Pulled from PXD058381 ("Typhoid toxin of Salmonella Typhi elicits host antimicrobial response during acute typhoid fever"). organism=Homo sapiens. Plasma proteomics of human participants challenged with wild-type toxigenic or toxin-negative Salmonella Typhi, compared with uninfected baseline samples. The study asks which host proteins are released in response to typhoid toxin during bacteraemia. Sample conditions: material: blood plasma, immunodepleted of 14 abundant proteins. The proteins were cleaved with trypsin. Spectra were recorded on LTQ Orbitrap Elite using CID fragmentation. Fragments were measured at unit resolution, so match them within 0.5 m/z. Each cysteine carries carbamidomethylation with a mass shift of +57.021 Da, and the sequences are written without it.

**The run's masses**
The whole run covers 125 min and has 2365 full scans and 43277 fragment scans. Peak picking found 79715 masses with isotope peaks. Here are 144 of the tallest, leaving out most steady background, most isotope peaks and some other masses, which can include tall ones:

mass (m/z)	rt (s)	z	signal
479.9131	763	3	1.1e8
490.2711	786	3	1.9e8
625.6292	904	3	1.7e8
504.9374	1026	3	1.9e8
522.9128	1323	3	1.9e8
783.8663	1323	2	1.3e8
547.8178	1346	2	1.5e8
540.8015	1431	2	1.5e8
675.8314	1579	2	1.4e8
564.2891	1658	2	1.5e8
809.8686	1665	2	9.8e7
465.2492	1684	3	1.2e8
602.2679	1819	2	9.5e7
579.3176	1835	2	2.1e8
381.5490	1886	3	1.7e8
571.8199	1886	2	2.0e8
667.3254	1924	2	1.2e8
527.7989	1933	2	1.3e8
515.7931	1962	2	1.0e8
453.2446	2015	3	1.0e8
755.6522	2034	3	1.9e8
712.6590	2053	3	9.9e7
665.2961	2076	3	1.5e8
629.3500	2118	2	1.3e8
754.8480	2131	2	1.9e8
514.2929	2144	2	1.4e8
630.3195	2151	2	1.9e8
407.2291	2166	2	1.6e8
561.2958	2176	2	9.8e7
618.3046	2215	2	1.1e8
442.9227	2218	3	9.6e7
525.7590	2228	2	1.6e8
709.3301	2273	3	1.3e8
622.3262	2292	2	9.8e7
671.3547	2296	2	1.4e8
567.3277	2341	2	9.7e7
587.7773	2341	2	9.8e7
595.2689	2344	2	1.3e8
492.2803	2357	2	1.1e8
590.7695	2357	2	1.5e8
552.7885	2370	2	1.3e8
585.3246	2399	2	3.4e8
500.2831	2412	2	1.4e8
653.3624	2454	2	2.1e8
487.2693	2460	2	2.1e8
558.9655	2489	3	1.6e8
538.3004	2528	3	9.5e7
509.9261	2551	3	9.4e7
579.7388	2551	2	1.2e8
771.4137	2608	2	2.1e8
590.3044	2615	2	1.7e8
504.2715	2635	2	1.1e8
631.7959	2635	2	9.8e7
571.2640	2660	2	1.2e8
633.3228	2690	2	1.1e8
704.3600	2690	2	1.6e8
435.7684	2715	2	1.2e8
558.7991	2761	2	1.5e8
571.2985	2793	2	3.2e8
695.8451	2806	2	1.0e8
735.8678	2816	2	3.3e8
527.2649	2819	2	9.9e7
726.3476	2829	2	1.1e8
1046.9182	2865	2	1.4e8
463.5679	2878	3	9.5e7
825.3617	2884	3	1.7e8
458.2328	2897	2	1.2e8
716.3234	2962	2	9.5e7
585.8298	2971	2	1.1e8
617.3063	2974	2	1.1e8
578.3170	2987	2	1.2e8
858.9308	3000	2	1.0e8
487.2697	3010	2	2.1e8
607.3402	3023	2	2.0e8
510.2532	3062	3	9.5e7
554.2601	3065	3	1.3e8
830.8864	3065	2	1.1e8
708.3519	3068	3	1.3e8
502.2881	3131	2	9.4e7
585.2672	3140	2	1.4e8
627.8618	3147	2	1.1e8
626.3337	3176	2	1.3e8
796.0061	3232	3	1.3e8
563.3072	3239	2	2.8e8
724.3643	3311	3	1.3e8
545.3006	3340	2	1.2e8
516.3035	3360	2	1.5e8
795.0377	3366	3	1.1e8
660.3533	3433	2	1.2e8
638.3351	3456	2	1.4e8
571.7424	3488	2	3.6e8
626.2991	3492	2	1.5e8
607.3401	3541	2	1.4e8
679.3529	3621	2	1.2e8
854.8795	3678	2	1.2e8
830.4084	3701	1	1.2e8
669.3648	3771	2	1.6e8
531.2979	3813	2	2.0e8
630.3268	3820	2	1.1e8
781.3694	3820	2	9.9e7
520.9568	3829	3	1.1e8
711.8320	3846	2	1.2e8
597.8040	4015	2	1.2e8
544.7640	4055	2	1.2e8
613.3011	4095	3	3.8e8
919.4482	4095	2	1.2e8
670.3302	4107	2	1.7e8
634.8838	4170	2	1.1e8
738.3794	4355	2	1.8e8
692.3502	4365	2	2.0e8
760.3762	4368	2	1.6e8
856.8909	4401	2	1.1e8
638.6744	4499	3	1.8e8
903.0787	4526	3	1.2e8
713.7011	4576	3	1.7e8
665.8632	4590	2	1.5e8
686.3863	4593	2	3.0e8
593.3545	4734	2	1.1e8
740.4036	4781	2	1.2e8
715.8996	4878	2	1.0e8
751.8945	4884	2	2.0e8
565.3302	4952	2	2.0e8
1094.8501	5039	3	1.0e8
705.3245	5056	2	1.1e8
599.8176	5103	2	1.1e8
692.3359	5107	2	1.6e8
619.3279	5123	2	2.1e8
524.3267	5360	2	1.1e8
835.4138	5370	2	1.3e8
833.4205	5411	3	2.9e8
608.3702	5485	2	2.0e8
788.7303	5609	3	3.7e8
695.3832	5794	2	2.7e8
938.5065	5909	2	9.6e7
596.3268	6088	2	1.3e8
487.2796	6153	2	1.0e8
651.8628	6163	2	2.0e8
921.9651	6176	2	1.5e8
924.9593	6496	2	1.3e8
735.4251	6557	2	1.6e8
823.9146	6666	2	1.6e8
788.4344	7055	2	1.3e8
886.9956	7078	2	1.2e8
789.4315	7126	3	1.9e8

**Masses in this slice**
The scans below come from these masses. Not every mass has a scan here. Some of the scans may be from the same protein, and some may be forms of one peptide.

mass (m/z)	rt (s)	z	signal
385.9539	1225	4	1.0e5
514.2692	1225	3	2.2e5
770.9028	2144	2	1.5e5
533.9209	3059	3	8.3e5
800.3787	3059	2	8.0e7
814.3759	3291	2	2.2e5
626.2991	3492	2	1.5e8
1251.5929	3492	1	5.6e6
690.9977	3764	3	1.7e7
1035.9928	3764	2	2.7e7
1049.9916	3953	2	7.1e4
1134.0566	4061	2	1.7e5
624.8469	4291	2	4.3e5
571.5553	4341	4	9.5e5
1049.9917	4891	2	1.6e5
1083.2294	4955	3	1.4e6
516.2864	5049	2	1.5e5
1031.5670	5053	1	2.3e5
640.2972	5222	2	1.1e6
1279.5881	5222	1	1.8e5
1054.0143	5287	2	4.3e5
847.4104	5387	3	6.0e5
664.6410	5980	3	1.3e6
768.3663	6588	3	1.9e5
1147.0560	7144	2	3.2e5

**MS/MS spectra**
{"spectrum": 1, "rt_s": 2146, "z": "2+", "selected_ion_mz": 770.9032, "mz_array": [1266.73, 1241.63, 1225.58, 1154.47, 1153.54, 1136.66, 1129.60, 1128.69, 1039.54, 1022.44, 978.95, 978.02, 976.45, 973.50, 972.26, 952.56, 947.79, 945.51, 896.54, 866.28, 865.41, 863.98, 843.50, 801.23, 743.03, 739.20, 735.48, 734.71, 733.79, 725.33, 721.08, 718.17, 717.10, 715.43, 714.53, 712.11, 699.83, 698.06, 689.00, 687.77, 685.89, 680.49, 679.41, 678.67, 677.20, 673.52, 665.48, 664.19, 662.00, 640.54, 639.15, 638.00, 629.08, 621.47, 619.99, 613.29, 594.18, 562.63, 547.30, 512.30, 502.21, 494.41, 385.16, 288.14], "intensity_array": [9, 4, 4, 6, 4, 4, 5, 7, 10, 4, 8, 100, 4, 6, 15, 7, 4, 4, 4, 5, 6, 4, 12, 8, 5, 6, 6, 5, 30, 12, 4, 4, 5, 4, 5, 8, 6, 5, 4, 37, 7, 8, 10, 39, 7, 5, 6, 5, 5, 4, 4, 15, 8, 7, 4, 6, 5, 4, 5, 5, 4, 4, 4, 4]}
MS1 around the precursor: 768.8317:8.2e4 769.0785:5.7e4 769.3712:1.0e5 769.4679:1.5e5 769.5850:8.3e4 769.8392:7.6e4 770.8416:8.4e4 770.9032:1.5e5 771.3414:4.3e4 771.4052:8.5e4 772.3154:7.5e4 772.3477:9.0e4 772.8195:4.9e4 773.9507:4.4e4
Ions assigned: {"y2": 288.14, "y4": 512.30, "y5": 613.29, "y7": 843.50, "y8": 972.26, "y9": 1128.69, "y10": 1241.63, "y4-H2O": 494.41, "y9 iso1": 1129.60}
Putative peptide: IGEIK[Formyl]EETTSHLR (0.35); or another sequence or form (0.65)
From: a variant or close relative of Kininogen-1 (KNG1, P01042), if the peptide is right

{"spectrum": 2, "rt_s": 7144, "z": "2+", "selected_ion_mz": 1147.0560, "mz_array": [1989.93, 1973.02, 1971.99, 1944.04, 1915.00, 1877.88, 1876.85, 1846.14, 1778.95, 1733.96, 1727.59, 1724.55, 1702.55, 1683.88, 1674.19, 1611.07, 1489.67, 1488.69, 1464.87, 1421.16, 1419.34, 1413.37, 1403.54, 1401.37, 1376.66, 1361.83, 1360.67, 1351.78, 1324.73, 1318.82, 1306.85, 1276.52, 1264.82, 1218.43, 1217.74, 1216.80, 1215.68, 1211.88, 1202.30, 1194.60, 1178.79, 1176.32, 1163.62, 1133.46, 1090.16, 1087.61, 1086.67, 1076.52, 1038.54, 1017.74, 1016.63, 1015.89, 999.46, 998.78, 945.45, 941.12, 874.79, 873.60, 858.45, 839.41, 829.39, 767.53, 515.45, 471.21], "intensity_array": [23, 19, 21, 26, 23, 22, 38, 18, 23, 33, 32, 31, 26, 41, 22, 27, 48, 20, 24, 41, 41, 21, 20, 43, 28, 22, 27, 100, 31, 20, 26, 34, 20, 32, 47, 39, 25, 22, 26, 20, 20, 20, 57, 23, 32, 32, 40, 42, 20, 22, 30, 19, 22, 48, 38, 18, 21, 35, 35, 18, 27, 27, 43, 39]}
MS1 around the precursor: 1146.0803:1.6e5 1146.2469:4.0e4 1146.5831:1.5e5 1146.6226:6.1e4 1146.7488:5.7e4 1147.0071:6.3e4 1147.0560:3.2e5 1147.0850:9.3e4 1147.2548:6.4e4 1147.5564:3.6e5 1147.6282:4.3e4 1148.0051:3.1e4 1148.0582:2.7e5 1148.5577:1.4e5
Ions assigned: {"y8": 1076.52, "y9": 1163.62, "y11": 1351.78, "y12": 1464.87, "b8": 829.39, "b10": 999.46, "b12": 1217.74, "b16": 1727.59, "b18": 1971.99, "b18 iso1": 1973.02}
Putative peptide: [Formyl]-IVEGSDAEIGMSPWQVMLFR (0.40); or another sequence or form (0.60)
From: Prothrombin (F2, P00734), if the peptide is right

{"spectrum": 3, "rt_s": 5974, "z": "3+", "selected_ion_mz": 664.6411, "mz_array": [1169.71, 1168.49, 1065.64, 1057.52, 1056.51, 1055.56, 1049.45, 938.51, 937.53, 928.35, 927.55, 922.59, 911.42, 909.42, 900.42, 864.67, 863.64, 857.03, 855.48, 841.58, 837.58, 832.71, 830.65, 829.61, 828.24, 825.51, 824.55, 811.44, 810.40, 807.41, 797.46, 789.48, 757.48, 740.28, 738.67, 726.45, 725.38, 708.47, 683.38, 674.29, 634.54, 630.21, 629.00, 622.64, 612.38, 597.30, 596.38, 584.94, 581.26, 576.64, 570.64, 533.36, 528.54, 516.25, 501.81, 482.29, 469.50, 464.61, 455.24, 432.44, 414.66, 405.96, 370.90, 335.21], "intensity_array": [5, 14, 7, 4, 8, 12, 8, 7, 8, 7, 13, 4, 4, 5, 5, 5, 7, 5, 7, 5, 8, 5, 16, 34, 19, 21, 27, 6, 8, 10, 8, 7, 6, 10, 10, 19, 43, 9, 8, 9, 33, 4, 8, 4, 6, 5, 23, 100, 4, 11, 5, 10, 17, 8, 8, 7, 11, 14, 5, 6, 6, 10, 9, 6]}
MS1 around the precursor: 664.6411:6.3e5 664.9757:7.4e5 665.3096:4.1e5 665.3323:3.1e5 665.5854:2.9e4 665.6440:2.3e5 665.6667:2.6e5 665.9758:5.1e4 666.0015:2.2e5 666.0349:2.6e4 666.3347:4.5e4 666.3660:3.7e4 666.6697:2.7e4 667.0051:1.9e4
Ions assigned: {"y2": 335.21, "y3": 482.29, "y4": 596.38, "y5": 725.38, "y6": 824.55, "y7": 937.53, "y7++": 469.50, "y8": 1065.64, "y8++": 533.36, "b6": 757.48, "b7": 828.24, "b8": 927.55, "b8++": 464.61, "b9": 1055.56, "b9++": 528.54, "b10": 1168.49, "b10++": 584.94, "b11++": 634.54, "b14++": 829.61, "y6-NH3": 807.41, "b6-NH3": 740.28, "b7-H2O": 810.40, "y4 iso1": 597.30, "y5 iso1": 726.45, "b8 iso1": 928.35, "b9 iso1": 1056.51}
Putative peptide: [Formyl]-HQDFNSAVQLVENFCR (0.80); or HQDFNS[Formyl]AVQLVENFCR (0.10); or another sequence or form (0.10)
From: Prothrombin (F2, P00734)

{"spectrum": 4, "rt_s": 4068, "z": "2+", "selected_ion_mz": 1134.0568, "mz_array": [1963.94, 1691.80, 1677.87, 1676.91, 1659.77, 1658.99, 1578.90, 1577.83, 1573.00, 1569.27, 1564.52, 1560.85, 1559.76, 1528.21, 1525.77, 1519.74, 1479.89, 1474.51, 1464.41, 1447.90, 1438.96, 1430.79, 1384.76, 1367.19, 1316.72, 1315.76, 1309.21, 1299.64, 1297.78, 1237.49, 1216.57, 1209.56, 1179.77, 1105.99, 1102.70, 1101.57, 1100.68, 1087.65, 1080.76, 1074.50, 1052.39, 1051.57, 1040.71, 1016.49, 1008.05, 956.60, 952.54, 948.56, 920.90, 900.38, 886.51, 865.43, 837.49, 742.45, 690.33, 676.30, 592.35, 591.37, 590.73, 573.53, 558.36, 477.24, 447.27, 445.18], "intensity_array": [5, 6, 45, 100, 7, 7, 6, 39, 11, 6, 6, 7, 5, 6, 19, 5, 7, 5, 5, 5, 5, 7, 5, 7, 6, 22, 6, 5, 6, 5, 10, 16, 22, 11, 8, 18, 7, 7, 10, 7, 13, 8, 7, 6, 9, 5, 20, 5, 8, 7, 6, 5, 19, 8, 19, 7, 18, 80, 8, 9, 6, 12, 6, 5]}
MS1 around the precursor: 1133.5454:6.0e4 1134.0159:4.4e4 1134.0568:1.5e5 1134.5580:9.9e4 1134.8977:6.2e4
Ions assigned: {"y4": 591.37, "y5": 690.33, "y7": 952.54, "y8": 1051.57, "y12": 1525.77, "y15++": 920.90, "b7": 742.45, "b9": 1016.49, "b10": 1087.65, "b11": 1216.57, "b12": 1315.76, "b14": 1577.83, "b15": 1676.91, "y3-NH3": 477.24, "b12-H2O": 1297.78, "b14-H2O": 1559.76, "b14-NH3": 1560.85, "b15-H2O": 1658.99, "a17": 1963.94, "y4 iso1": 592.35, "b12 iso1": 1316.72, "b14 iso1": 1578.90, "b15 iso1": 1677.87}
Putative peptide: KLGQSLDCNAEVYVVPW[Dioxidation]EK (0.35); or another sequence or form (0.65)
From: Kininogen-1 (KNG1, P01042), if the peptide is right

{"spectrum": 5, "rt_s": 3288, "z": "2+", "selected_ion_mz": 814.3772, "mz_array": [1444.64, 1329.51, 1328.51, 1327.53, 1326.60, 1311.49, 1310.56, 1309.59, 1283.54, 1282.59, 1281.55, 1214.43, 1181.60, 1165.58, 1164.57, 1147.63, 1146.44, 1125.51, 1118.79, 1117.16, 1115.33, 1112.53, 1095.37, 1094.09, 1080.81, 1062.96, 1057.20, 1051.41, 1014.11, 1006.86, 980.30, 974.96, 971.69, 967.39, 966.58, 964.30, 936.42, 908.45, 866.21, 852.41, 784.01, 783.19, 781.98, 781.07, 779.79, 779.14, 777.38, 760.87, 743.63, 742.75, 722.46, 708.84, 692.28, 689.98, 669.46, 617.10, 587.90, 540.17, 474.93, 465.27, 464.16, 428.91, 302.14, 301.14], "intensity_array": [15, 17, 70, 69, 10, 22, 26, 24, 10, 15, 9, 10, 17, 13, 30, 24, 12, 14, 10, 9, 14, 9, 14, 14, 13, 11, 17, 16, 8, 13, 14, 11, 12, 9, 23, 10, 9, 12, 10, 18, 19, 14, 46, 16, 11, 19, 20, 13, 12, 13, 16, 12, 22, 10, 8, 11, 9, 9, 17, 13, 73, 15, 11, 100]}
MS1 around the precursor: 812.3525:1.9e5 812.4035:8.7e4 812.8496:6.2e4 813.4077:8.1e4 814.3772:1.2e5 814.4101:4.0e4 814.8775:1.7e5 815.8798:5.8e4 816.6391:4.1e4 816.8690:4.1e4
Ions assigned: {"y3": 301.14, "y4": 464.16, "y6": 692.28, "y7": 852.41, "y8": 966.58, "y10": 1181.60, "y11": 1328.51, "b8": 936.42, "b9": 1051.41, "b10": 1164.57, "b11": 1327.53, "b10-H2O": 1146.44, "b11-H2O": 1309.59, "b11-NH3 or y11-H2O": 1310.56, "y4 iso1": 465.27, "y8 iso1": 967.39, "b10 iso1": 1165.58, "y11 iso1": 1329.51}
Putative peptide: [Formyl]-IASFSQNCDIYPGK (0.80); or IAS[Formyl]FSQNCDIYPGK (0.05)
From: Kininogen-1 (KNG1, P01042)

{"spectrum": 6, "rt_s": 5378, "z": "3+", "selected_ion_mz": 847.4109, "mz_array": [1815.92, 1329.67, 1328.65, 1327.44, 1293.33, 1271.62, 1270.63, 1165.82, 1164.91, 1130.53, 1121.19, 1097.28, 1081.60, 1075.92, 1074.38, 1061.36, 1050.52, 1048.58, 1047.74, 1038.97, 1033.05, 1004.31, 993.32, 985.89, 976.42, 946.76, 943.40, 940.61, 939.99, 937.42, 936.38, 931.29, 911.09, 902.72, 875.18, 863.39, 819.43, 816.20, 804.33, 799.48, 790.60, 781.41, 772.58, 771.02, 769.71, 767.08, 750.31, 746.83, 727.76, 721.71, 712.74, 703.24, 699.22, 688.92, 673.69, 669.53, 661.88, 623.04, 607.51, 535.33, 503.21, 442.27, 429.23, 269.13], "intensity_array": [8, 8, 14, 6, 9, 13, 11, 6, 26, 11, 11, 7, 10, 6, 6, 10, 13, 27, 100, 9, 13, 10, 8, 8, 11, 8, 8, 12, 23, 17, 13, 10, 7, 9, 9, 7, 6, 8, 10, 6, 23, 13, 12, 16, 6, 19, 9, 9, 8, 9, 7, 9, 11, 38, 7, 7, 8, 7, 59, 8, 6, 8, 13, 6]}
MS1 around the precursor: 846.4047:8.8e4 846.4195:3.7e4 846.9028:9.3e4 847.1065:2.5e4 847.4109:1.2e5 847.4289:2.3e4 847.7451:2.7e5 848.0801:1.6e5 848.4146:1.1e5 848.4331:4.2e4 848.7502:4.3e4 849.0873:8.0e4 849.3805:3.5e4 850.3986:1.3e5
Ions assigned: {"y4": 442.27, "y6": 669.53, "y11++": 607.51, "y12++": 688.92, "y16++": 939.99, "y17++": 1004.31, "y18++": 1047.74, "y19++": 1121.19, "y20++": 1164.91, "b11": 1327.44, "b12++": 712.74, "b17++": 985.89, "y7-NH3": 799.48, "b4-H2O": 429.23, "y8 or y16-H2O++": 931.29, "b8 or b16++": 936.38}
Putative peptide: [Formyl]-IASFSQNCDIYPGKDFVQPPTK (0.80); or IAS[Formyl]FSQNCDIYPGKDFVQPPTK (0.05); or another sequence or form (0.15)
From: Kininogen-1 (KNG1, P01042)

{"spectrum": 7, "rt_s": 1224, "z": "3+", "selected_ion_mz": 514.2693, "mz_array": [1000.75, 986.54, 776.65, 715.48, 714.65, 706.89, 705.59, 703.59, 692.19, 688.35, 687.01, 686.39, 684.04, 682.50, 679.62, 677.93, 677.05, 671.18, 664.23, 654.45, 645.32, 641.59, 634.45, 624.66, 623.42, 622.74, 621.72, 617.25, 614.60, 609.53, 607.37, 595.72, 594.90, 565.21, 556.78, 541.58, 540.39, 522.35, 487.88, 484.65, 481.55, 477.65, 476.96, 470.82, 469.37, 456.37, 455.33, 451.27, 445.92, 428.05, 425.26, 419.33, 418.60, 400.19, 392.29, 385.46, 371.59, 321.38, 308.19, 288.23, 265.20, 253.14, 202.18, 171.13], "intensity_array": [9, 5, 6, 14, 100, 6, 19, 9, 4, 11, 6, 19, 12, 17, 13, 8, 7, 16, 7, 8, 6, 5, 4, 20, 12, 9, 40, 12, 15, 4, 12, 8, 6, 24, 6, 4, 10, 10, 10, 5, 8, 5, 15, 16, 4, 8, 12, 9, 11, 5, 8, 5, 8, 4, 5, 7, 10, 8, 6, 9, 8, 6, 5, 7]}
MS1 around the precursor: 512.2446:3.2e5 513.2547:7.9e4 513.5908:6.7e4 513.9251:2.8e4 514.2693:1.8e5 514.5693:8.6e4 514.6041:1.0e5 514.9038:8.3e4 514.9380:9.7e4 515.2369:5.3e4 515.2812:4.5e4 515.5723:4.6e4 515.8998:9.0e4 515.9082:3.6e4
Ions assigned: {"y2": 288.23, "y3": 425.26, "y4": 540.39, "y5++": 321.38, "y6++": 371.59, "y9++": 565.21, "y10++": 621.72, "y12++": 714.65, "y12+++": 476.96, "b2": 171.13, "b7++": 400.19, "b12++": 684.04, "y4-H2O": 522.35, "y5-H2O": 623.42, "y12-H2O++": 705.59, "y4 iso1": 541.58}
Putative peptide: IGEIKEETTS[Formyl]HLR (0.85); or another sequence or form (0.15)
From: a variant or close relative of Kininogen-1 (KNG1, P01042)

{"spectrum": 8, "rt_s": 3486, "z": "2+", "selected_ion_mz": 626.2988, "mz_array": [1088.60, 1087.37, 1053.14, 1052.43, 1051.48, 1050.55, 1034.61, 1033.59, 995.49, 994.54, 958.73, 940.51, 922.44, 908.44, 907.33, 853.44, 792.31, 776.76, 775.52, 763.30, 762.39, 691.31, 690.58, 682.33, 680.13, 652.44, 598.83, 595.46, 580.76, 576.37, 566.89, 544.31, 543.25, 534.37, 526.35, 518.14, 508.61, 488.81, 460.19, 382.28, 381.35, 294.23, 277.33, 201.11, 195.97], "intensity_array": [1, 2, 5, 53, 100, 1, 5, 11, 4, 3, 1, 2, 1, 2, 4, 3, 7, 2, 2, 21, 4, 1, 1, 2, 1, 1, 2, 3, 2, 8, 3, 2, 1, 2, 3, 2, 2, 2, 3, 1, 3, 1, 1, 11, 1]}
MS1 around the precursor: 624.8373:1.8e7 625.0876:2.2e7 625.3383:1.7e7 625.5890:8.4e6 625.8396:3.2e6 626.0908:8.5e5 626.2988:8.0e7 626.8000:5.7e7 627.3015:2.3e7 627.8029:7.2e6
Ions assigned: {"y3": 381.35, "y6": 792.31, "y7": 907.33, "y8": 994.54, "y9": 1051.48, "b2": 201.11, "b5": 460.19, "y8-H2O++": 488.81, "y9-H2O": 1033.59, "y10-H2O++": 566.89, "b8-H2O": 853.44, "y7 iso1": 908.44, "y9-H2O iso1": 1034.61, "y9 iso1": 1052.43}
Putative peptide: TVGSDTFYSFK (0.99)
From: Kininogen-1 (KNG1, P01042)

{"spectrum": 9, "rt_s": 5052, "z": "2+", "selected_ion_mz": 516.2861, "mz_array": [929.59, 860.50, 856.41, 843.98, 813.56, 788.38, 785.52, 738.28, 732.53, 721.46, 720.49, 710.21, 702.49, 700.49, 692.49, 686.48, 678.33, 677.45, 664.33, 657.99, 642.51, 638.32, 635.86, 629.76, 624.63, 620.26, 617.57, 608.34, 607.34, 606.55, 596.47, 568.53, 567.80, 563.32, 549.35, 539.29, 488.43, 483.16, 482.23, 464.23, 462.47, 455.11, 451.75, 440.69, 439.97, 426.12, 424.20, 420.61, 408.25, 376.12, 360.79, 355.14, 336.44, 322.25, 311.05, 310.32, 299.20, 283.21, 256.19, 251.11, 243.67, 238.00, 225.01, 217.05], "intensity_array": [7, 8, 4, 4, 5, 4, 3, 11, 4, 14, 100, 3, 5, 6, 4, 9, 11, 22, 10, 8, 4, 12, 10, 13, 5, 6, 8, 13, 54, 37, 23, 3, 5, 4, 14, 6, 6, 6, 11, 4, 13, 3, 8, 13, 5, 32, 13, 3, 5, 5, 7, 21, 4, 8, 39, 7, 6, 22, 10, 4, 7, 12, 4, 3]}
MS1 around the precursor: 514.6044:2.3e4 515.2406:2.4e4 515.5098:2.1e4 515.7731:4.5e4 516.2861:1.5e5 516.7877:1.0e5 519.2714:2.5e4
Ions assigned: {"y2": 322.25, "y4": 549.35, "y5": 606.55, "y6": 677.45, "b2": 256.19, "b3": 355.14, "b4": 426.12, "b6": 596.47, "b2-H2O": 238.00, "b4-H2O": 408.25, "b7-H2O": 692.49, "y6 iso1": 678.33}
Putative peptide: [Formyl]-QVVAGLNFR (0.90)
From: Kininogen-1 (KNG1, P01042)

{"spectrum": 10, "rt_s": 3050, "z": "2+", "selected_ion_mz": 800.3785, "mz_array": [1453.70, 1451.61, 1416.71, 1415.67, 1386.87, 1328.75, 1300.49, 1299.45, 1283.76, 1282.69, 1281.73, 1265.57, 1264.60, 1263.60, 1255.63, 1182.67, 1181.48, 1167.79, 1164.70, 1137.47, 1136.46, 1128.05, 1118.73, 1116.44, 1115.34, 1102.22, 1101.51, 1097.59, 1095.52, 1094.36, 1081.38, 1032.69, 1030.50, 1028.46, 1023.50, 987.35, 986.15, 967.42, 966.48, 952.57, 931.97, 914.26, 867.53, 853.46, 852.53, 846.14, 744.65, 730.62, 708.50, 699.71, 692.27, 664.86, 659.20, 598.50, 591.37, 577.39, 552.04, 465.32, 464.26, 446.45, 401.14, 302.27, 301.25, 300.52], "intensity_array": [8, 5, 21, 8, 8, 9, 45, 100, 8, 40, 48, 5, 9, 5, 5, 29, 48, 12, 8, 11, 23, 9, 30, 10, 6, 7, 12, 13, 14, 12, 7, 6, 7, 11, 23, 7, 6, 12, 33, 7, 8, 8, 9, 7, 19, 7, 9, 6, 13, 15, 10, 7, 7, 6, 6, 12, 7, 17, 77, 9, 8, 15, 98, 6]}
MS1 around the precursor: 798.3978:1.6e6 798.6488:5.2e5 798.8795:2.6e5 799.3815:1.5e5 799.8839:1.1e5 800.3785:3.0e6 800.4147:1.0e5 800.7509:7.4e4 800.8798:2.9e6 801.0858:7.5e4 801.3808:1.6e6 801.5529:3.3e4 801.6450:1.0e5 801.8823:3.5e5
Ions assigned: {"y3": 301.25, "y4": 464.26, "y5": 577.39, "y6": 692.27, "y7": 852.53, "y8": 966.48, "y9": 1094.36, "y10": 1181.48, "y10++": 591.37, "y11": 1328.75, "y11++": 664.86, "y12": 1415.67, "y12++": 708.50, "b9": 1023.50, "b10": 1136.46, "b11": 1299.45, "b13": 1453.70, "y10-NH3": 1164.70, "b4-H2O": 401.14, "y4 iso1": 465.32, "y7 iso1": 853.46, "y8 iso1": 967.42, "b10 iso1": 1137.47, "y10 iso1": 1182.67, "b11 iso1": 1300.49}
Putative peptide: IASFSQNCDIYPGK (0.99)
From: Kininogen-1 (KNG1, P01042)

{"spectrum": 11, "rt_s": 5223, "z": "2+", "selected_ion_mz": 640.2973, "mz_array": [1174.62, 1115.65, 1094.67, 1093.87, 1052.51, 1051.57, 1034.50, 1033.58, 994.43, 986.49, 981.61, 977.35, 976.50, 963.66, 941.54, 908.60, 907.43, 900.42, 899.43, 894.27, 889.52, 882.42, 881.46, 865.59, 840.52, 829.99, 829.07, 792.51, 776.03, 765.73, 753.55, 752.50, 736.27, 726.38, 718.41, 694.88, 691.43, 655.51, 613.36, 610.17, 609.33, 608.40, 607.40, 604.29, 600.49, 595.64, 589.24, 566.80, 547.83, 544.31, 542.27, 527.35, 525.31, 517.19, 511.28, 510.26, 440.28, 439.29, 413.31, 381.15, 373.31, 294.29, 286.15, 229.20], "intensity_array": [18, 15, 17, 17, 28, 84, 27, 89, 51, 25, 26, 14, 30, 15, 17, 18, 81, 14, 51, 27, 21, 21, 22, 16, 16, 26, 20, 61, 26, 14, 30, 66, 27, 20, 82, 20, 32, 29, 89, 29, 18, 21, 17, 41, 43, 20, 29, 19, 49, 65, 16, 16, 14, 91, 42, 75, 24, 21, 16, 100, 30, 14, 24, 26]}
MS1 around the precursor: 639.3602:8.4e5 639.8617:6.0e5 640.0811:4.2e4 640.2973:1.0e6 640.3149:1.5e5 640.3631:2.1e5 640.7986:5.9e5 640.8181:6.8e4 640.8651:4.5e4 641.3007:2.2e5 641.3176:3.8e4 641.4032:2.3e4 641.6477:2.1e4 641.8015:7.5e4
Relative to scan 8, the neutral mass is about 28.00 Da heavier. Shared peaks include scan 8's y3, y6, y7, y8 and y9. Moved by the same mass: scan 8's b2 to 229.20.
Ions assigned: {"y2": 294.29, "y3": 381.15, "y4": 544.31, "y5": 691.43, "y6": 792.51, "y7": 907.43, "y8": 994.43, "y9": 1051.57, "b2": 229.20, "b3": 286.15, "b4": 373.31, "b6": 589.24, "b7": 736.27, "b8": 899.43, "b9": 986.49, "y4-NH3": 527.35, "y7-H2O": 889.52, "y8-H2O": 976.50, "b7-H2O": 718.41, "b8-H2O": 881.46, "b10-H2O": 1115.65, "b8 iso1": 900.42, "y7 iso1": 908.60, "y8-H2O iso1": 977.35, "y9 iso1": 1052.51}
Putative peptide: [Formyl]-TVGSDTFYSFK (0.85); or another sequence or form (0.15)
From: Kininogen-1 (KNG1, P01042)

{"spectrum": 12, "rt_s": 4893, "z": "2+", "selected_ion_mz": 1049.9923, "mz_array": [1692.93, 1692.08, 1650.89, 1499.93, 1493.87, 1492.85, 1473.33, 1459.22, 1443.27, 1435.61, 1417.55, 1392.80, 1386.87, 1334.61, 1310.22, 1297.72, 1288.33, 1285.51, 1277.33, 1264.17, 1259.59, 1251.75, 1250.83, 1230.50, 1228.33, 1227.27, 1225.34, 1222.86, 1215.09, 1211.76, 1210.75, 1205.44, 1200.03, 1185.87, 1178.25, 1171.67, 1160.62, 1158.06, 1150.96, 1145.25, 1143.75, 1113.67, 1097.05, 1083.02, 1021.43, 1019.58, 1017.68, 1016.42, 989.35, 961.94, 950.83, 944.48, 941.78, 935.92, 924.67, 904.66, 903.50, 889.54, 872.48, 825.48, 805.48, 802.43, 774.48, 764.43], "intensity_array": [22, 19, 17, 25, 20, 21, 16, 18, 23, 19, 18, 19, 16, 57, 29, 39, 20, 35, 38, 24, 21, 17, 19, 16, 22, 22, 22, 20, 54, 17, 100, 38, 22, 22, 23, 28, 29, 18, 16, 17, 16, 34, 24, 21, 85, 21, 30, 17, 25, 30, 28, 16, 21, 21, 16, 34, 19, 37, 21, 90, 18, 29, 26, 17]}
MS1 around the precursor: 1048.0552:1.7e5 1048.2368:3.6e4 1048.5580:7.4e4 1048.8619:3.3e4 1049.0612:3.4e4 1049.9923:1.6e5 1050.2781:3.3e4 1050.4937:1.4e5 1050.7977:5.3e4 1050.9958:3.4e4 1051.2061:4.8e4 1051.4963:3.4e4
Ions assigned: {"y6": 774.48, "y7": 903.50, "y9": 1113.67, "y10": 1210.75, "y11": 1297.72, "b8": 802.43, "b9": 889.54, "y12-H2O": 1392.80, "y15-H2O": 1692.93, "b9-NH3": 872.48, "y10 iso1": 1211.76}
Putative peptide: [Formyl]-SEGSSVNLSPPLEQCVPDR (0.25); or another sequence or form (0.75)
From: Prothrombin (F2, P00734), if the peptide is right

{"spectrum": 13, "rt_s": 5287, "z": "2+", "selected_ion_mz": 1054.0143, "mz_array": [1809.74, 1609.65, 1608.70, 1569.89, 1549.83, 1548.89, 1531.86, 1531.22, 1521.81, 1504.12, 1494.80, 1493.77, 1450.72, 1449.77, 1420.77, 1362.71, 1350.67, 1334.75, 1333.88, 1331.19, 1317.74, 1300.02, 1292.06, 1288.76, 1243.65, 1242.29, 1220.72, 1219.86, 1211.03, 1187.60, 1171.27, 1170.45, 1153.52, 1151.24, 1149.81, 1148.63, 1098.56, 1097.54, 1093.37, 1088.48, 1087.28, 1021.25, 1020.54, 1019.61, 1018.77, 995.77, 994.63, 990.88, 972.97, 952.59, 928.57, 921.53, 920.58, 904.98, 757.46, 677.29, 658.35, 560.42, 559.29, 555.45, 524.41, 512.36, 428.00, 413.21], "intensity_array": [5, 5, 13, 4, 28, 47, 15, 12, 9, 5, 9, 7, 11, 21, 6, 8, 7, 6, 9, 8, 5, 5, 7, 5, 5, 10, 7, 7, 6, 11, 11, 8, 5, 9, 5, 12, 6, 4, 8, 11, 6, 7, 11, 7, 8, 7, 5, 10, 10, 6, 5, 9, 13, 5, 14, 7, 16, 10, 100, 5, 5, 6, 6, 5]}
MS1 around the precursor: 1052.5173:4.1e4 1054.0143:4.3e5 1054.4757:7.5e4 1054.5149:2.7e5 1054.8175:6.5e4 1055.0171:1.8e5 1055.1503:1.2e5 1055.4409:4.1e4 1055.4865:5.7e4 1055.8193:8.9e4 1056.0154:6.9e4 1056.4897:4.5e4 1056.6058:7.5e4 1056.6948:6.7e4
Ions assigned: {"y4": 559.29, "y5": 658.35, "y6": 757.46, "y7": 920.58, "y8": 1019.61, "y9": 1148.63, "y11": 1333.88, "y12": 1493.77, "y13": 1608.70, "y15++": 904.98, "b10": 1088.48, "b11": 1187.60, "b12": 1350.67, "b13": 1449.77, "b14": 1548.89, "b11-NH3": 1170.45, "b14-NH3": 1531.86, "y4 iso1": 560.42, "y7 iso1": 921.53, "y9 iso1": 1149.81, "y11 iso1": 1334.75, "b13 iso1": 1450.72, "b14 iso1": 1549.83, "y13 iso1": 1609.65}
Putative peptide: LGQSLDCNAEVYVVPWEK (0.99)
From: Kininogen-1 (KNG1, P01042)

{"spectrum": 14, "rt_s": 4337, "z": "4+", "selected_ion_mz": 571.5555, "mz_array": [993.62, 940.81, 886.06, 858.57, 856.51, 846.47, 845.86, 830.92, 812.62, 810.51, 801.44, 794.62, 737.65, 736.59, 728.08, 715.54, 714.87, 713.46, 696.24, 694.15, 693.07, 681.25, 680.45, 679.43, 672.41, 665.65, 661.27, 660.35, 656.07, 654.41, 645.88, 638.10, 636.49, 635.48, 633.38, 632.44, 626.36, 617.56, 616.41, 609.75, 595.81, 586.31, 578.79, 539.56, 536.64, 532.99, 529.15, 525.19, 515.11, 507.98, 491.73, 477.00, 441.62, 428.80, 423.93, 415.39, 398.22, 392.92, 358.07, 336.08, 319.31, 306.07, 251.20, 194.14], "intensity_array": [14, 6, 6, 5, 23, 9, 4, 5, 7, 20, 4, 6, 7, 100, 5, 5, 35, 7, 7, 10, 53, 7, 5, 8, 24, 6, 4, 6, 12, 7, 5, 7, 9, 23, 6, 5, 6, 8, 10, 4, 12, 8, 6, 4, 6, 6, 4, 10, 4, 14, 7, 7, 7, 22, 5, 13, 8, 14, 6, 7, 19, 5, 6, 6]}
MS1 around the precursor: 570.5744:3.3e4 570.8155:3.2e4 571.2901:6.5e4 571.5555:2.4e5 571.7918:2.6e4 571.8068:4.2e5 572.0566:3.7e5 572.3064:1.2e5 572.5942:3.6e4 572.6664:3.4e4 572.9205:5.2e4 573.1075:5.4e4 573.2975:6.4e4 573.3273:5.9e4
Ions assigned: {"y5": 660.35, "y7": 856.51, "y7++": 428.80, "y8": 993.62, "y10++": 635.48, "y11++": 693.07, "y12++": 736.59, "y17+++": 672.41, "b3": 398.22, "b9++": 507.98, "b11++": 645.88, "b15+++": 595.81, "b7-H2O": 794.62, "b12++ or y18+++": 714.87}
Putative peptide: [Formyl]-LKKPVAFSDYIHPVCLPDR (0.65); or LKKPVAFS[Formyl]DYIHPVCLPDR (0.10); or LK[Formyl]KPVAFSDYIHPVCLPDR (0.05); or LKK[Formyl]PVAFSDYIHPVCLPDR (0.05)
From: Prothrombin (F2, P00734)

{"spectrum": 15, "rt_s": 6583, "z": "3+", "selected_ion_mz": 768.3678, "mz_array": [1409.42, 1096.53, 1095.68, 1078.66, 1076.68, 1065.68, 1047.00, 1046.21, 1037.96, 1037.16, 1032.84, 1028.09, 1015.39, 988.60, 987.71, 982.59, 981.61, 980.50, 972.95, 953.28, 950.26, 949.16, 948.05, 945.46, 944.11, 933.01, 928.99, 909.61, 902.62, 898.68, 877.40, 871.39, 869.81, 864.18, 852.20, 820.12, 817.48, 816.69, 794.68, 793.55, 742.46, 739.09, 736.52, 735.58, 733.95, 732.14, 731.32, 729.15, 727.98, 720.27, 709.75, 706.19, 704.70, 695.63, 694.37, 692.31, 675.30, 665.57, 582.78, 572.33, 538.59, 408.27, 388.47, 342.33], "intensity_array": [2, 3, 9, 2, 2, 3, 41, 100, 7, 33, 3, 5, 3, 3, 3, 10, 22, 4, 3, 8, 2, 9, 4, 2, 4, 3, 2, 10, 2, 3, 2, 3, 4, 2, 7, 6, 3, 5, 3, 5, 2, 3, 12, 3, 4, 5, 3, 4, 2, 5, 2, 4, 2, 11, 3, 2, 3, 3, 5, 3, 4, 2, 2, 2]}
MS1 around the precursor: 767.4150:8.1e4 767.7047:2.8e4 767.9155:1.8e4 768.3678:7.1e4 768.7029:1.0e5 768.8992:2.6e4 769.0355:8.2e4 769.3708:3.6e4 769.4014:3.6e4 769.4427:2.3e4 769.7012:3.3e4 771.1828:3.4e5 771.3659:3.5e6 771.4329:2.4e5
Ions assigned: {"y5": 665.57, "y6": 793.55, "y8": 1076.68, "y15++": 909.61, "y17++": 981.61, "y18++": 1046.21, "y19++": 1095.68, "b3": 342.33, "y18-H2O++": 1037.16, "y6 iso1": 794.68}
Putative peptide: IVEGSDAEIGM[Oxidation]SPWQVMLFR, carrying a sodium ion in place of a proton (+21.982 Da) at an undetermined site (0.90)
From: Prothrombin (F2, P00734)

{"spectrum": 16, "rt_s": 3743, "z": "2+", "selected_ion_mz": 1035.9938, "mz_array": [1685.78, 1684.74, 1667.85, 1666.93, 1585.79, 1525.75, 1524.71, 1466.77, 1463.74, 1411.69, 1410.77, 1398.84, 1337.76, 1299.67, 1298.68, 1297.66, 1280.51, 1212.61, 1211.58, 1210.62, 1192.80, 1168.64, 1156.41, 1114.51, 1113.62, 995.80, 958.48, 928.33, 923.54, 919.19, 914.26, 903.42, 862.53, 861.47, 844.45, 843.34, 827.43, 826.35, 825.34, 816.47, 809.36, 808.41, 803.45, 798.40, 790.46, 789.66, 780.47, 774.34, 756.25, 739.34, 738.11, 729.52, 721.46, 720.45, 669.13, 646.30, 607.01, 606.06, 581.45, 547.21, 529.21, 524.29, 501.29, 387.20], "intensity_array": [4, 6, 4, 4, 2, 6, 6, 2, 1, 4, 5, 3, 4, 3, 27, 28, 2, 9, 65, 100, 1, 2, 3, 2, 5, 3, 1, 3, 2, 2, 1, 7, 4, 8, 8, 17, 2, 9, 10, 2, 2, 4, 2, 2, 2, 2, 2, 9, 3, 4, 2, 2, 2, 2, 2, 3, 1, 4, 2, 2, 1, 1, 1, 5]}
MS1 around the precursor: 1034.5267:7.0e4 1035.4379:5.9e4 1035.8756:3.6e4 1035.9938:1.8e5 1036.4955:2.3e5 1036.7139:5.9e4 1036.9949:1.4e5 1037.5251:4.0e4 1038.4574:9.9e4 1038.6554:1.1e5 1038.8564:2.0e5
Ions assigned: {"y3": 387.20, "y5": 646.30, "y7": 903.42, "y9": 1113.62, "y10": 1210.62, "y10++": 606.06, "y12": 1410.77, "y13": 1524.71, "b6": 547.21, "b9": 861.47, "b10": 958.48, "b12": 1168.64, "b16": 1684.74, "b6-H2O": 529.21, "b9-H2O": 843.34, "b16-H2O": 1666.93, "y6 or b8": 774.34, "y11 or b13": 1297.66, "b9 iso1": 862.53, "y9 iso1": 1114.51, "y10 iso1": 1211.58, "y12 iso1": 1411.69, "y13 iso1": 1525.75, "b16 iso1": 1685.78}
Putative peptide: SEGSSVNLSPPLEQCVPDR (0.99)
From: Prothrombin (F2, P00734)

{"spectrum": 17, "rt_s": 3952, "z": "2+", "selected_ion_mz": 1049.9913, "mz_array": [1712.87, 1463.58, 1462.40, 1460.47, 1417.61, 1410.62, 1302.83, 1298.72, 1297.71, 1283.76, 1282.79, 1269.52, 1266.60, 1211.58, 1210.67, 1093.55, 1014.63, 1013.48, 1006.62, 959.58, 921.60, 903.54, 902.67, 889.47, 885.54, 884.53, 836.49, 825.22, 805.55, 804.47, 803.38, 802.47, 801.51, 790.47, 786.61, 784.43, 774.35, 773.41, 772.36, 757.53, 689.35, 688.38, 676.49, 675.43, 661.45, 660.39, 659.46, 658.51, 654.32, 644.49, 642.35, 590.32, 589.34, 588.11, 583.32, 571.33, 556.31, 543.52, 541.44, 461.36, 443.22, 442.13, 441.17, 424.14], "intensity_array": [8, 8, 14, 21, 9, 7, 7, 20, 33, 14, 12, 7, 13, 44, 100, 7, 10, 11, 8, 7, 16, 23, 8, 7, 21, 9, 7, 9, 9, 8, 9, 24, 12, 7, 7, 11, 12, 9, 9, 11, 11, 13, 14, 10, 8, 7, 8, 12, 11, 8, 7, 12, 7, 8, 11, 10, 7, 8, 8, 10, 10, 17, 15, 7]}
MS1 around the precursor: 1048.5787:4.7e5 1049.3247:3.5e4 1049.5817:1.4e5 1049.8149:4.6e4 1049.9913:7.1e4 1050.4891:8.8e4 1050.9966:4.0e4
Ions assigned: {"y6": 774.35, "y7": 903.54, "y10": 1210.67, "y11": 1297.71, "b7": 689.35, "b8": 802.47, "b9": 889.47, "b16": 1712.87, "y7-H2O": 885.54, "b8-H2O": 784.43, "b8 iso1": 803.38, "y10 iso1": 1211.58, "y11 iso1": 1298.72}
Putative peptide: [Formyl]-SEGSSVNLSPPLEQCVPDR (0.30); or another sequence or form (0.70)
From: Prothrombin (F2, P00734), if the peptide is right

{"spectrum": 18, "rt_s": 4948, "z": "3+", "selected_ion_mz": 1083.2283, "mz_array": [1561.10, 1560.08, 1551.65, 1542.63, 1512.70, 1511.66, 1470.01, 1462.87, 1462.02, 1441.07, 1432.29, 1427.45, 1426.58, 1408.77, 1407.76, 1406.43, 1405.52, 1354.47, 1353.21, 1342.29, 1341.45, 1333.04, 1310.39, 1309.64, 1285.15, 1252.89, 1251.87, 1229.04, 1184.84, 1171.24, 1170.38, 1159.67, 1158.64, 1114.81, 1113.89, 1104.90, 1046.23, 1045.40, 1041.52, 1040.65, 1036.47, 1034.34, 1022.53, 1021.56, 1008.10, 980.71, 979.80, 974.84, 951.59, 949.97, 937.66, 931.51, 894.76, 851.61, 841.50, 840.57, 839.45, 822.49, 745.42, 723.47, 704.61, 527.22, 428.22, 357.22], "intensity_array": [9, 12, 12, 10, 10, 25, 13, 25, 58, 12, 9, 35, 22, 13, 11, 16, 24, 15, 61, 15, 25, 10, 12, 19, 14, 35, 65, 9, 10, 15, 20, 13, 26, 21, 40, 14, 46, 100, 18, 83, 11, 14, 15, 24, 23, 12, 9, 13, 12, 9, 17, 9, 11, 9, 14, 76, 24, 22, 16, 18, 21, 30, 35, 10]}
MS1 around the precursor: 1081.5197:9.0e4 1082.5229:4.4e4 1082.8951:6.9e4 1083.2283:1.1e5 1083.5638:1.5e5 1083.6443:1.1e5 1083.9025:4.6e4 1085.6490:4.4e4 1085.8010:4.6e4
Ions assigned: {"y9": 951.59, "y13": 1408.77, "y19++": 1045.40, "y22++": 1251.87, "y23++": 1309.64, "y24++": 1353.21, "y26++": 1462.02, "y27++": 1511.66, "y28+++": 1040.65, "b7": 745.42, "b9": 1021.56, "b10": 1158.64, "b21++": 1184.84, "b23++": 1285.15, "b24++": 1341.45, "b24+++": 894.76, "b25+++": 937.66, "b27++": 1470.01, "b26-H2O++": 1432.29, "b19++ or y20++": 1113.89, "b28++ or y28-H2O++": 1551.65, "b10 iso1": 1159.67}
Putative peptide: KPVAFSDYIHPVCLPDRETAASLLQ[Deamidated]AGYK (0.75); or another sequence or form (0.25)
From: Prothrombin (F2, P00734), if the peptide is right

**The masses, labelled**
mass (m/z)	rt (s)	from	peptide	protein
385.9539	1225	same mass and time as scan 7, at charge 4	IGEIKEETTS[Formyl]HLR	a variant or close relative of KNG1
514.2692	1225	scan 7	IGEIKEETTS[Formyl]HLR	a variant or close relative of KNG1
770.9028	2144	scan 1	IGEIK[Formyl]EETTSHLR (only a guess)	a variant or close relative of KNG1, if the peptide is right
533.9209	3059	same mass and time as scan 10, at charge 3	IASFSQNCDIYPGK	KNG1
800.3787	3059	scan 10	IASFSQNCDIYPGK	KNG1
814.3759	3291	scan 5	[Formyl]-IASFSQNCDIYPGK (site uncertain)	KNG1
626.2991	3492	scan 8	TVGSDTFYSFK	KNG1
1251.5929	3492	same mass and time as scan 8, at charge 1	TVGSDTFYSFK	KNG1
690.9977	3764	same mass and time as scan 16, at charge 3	SEGSSVNLSPPLEQCVPDR	F2
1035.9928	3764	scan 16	SEGSSVNLSPPLEQCVPDR	F2
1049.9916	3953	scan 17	[Formyl]-SEGSSVNLSPPLEQCVPDR (only a guess)	F2, if the peptide is right
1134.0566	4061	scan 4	KLGQSLDCNAEVYVVPW[Dioxidation]EK (only a guess)	KNG1, if the peptide is right
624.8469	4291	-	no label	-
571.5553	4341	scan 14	[Formyl]-LKKPVAFSDYIHPVCLPDR (site uncertain)	F2
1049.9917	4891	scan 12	[Formyl]-SEGSSVNLSPPLEQCVPDR (only a guess)	F2, if the peptide is right
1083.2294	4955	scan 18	KPVAFSDYIHPVCLPDRETAASLLQ[Deamidated]AGYK (uncertain)	F2, if the peptide is right
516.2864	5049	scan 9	[Formyl]-QVVAGLNFR	KNG1
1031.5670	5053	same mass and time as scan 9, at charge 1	[Formyl]-QVVAGLNFR	KNG1
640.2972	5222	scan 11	[Formyl]-TVGSDTFYSFK	KNG1
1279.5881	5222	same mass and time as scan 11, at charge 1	[Formyl]-TVGSDTFYSFK	KNG1
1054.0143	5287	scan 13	LGQSLDCNAEVYVVPWEK	KNG1
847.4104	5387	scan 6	[Formyl]-IASFSQNCDIYPGKDFVQPPTK (site uncertain)	KNG1
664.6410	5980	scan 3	[Formyl]-HQDFNSAVQLVENFCR (site uncertain)	F2
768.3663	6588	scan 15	IVEGSDAEIGM[Oxidation]SPWQVMLFR and a sodium ion in place of a proton (+21.982 Da), position not fixed by the fragments	F2
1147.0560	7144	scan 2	[Formyl]-IVEGSDAEIGMSPWQVMLFR (only a guess)	F2, if the peptide is right

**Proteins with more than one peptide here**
- Scans 3, 14, 15 and 16: 4 peptides of Prothrombin (F2, P00734). These scans cover residues 199-217, 248-263, 364-383 and 468-486 of its 622 residues. Scans 2, 12, 17 and 18 may belong here too.
- Scans 5, 6, 7, 8, 9, 10, 11 and 13: 6 peptides of Kininogen-1 (KNG1, P01042) or of its close relatives. Scans 1 and 4 may belong here too.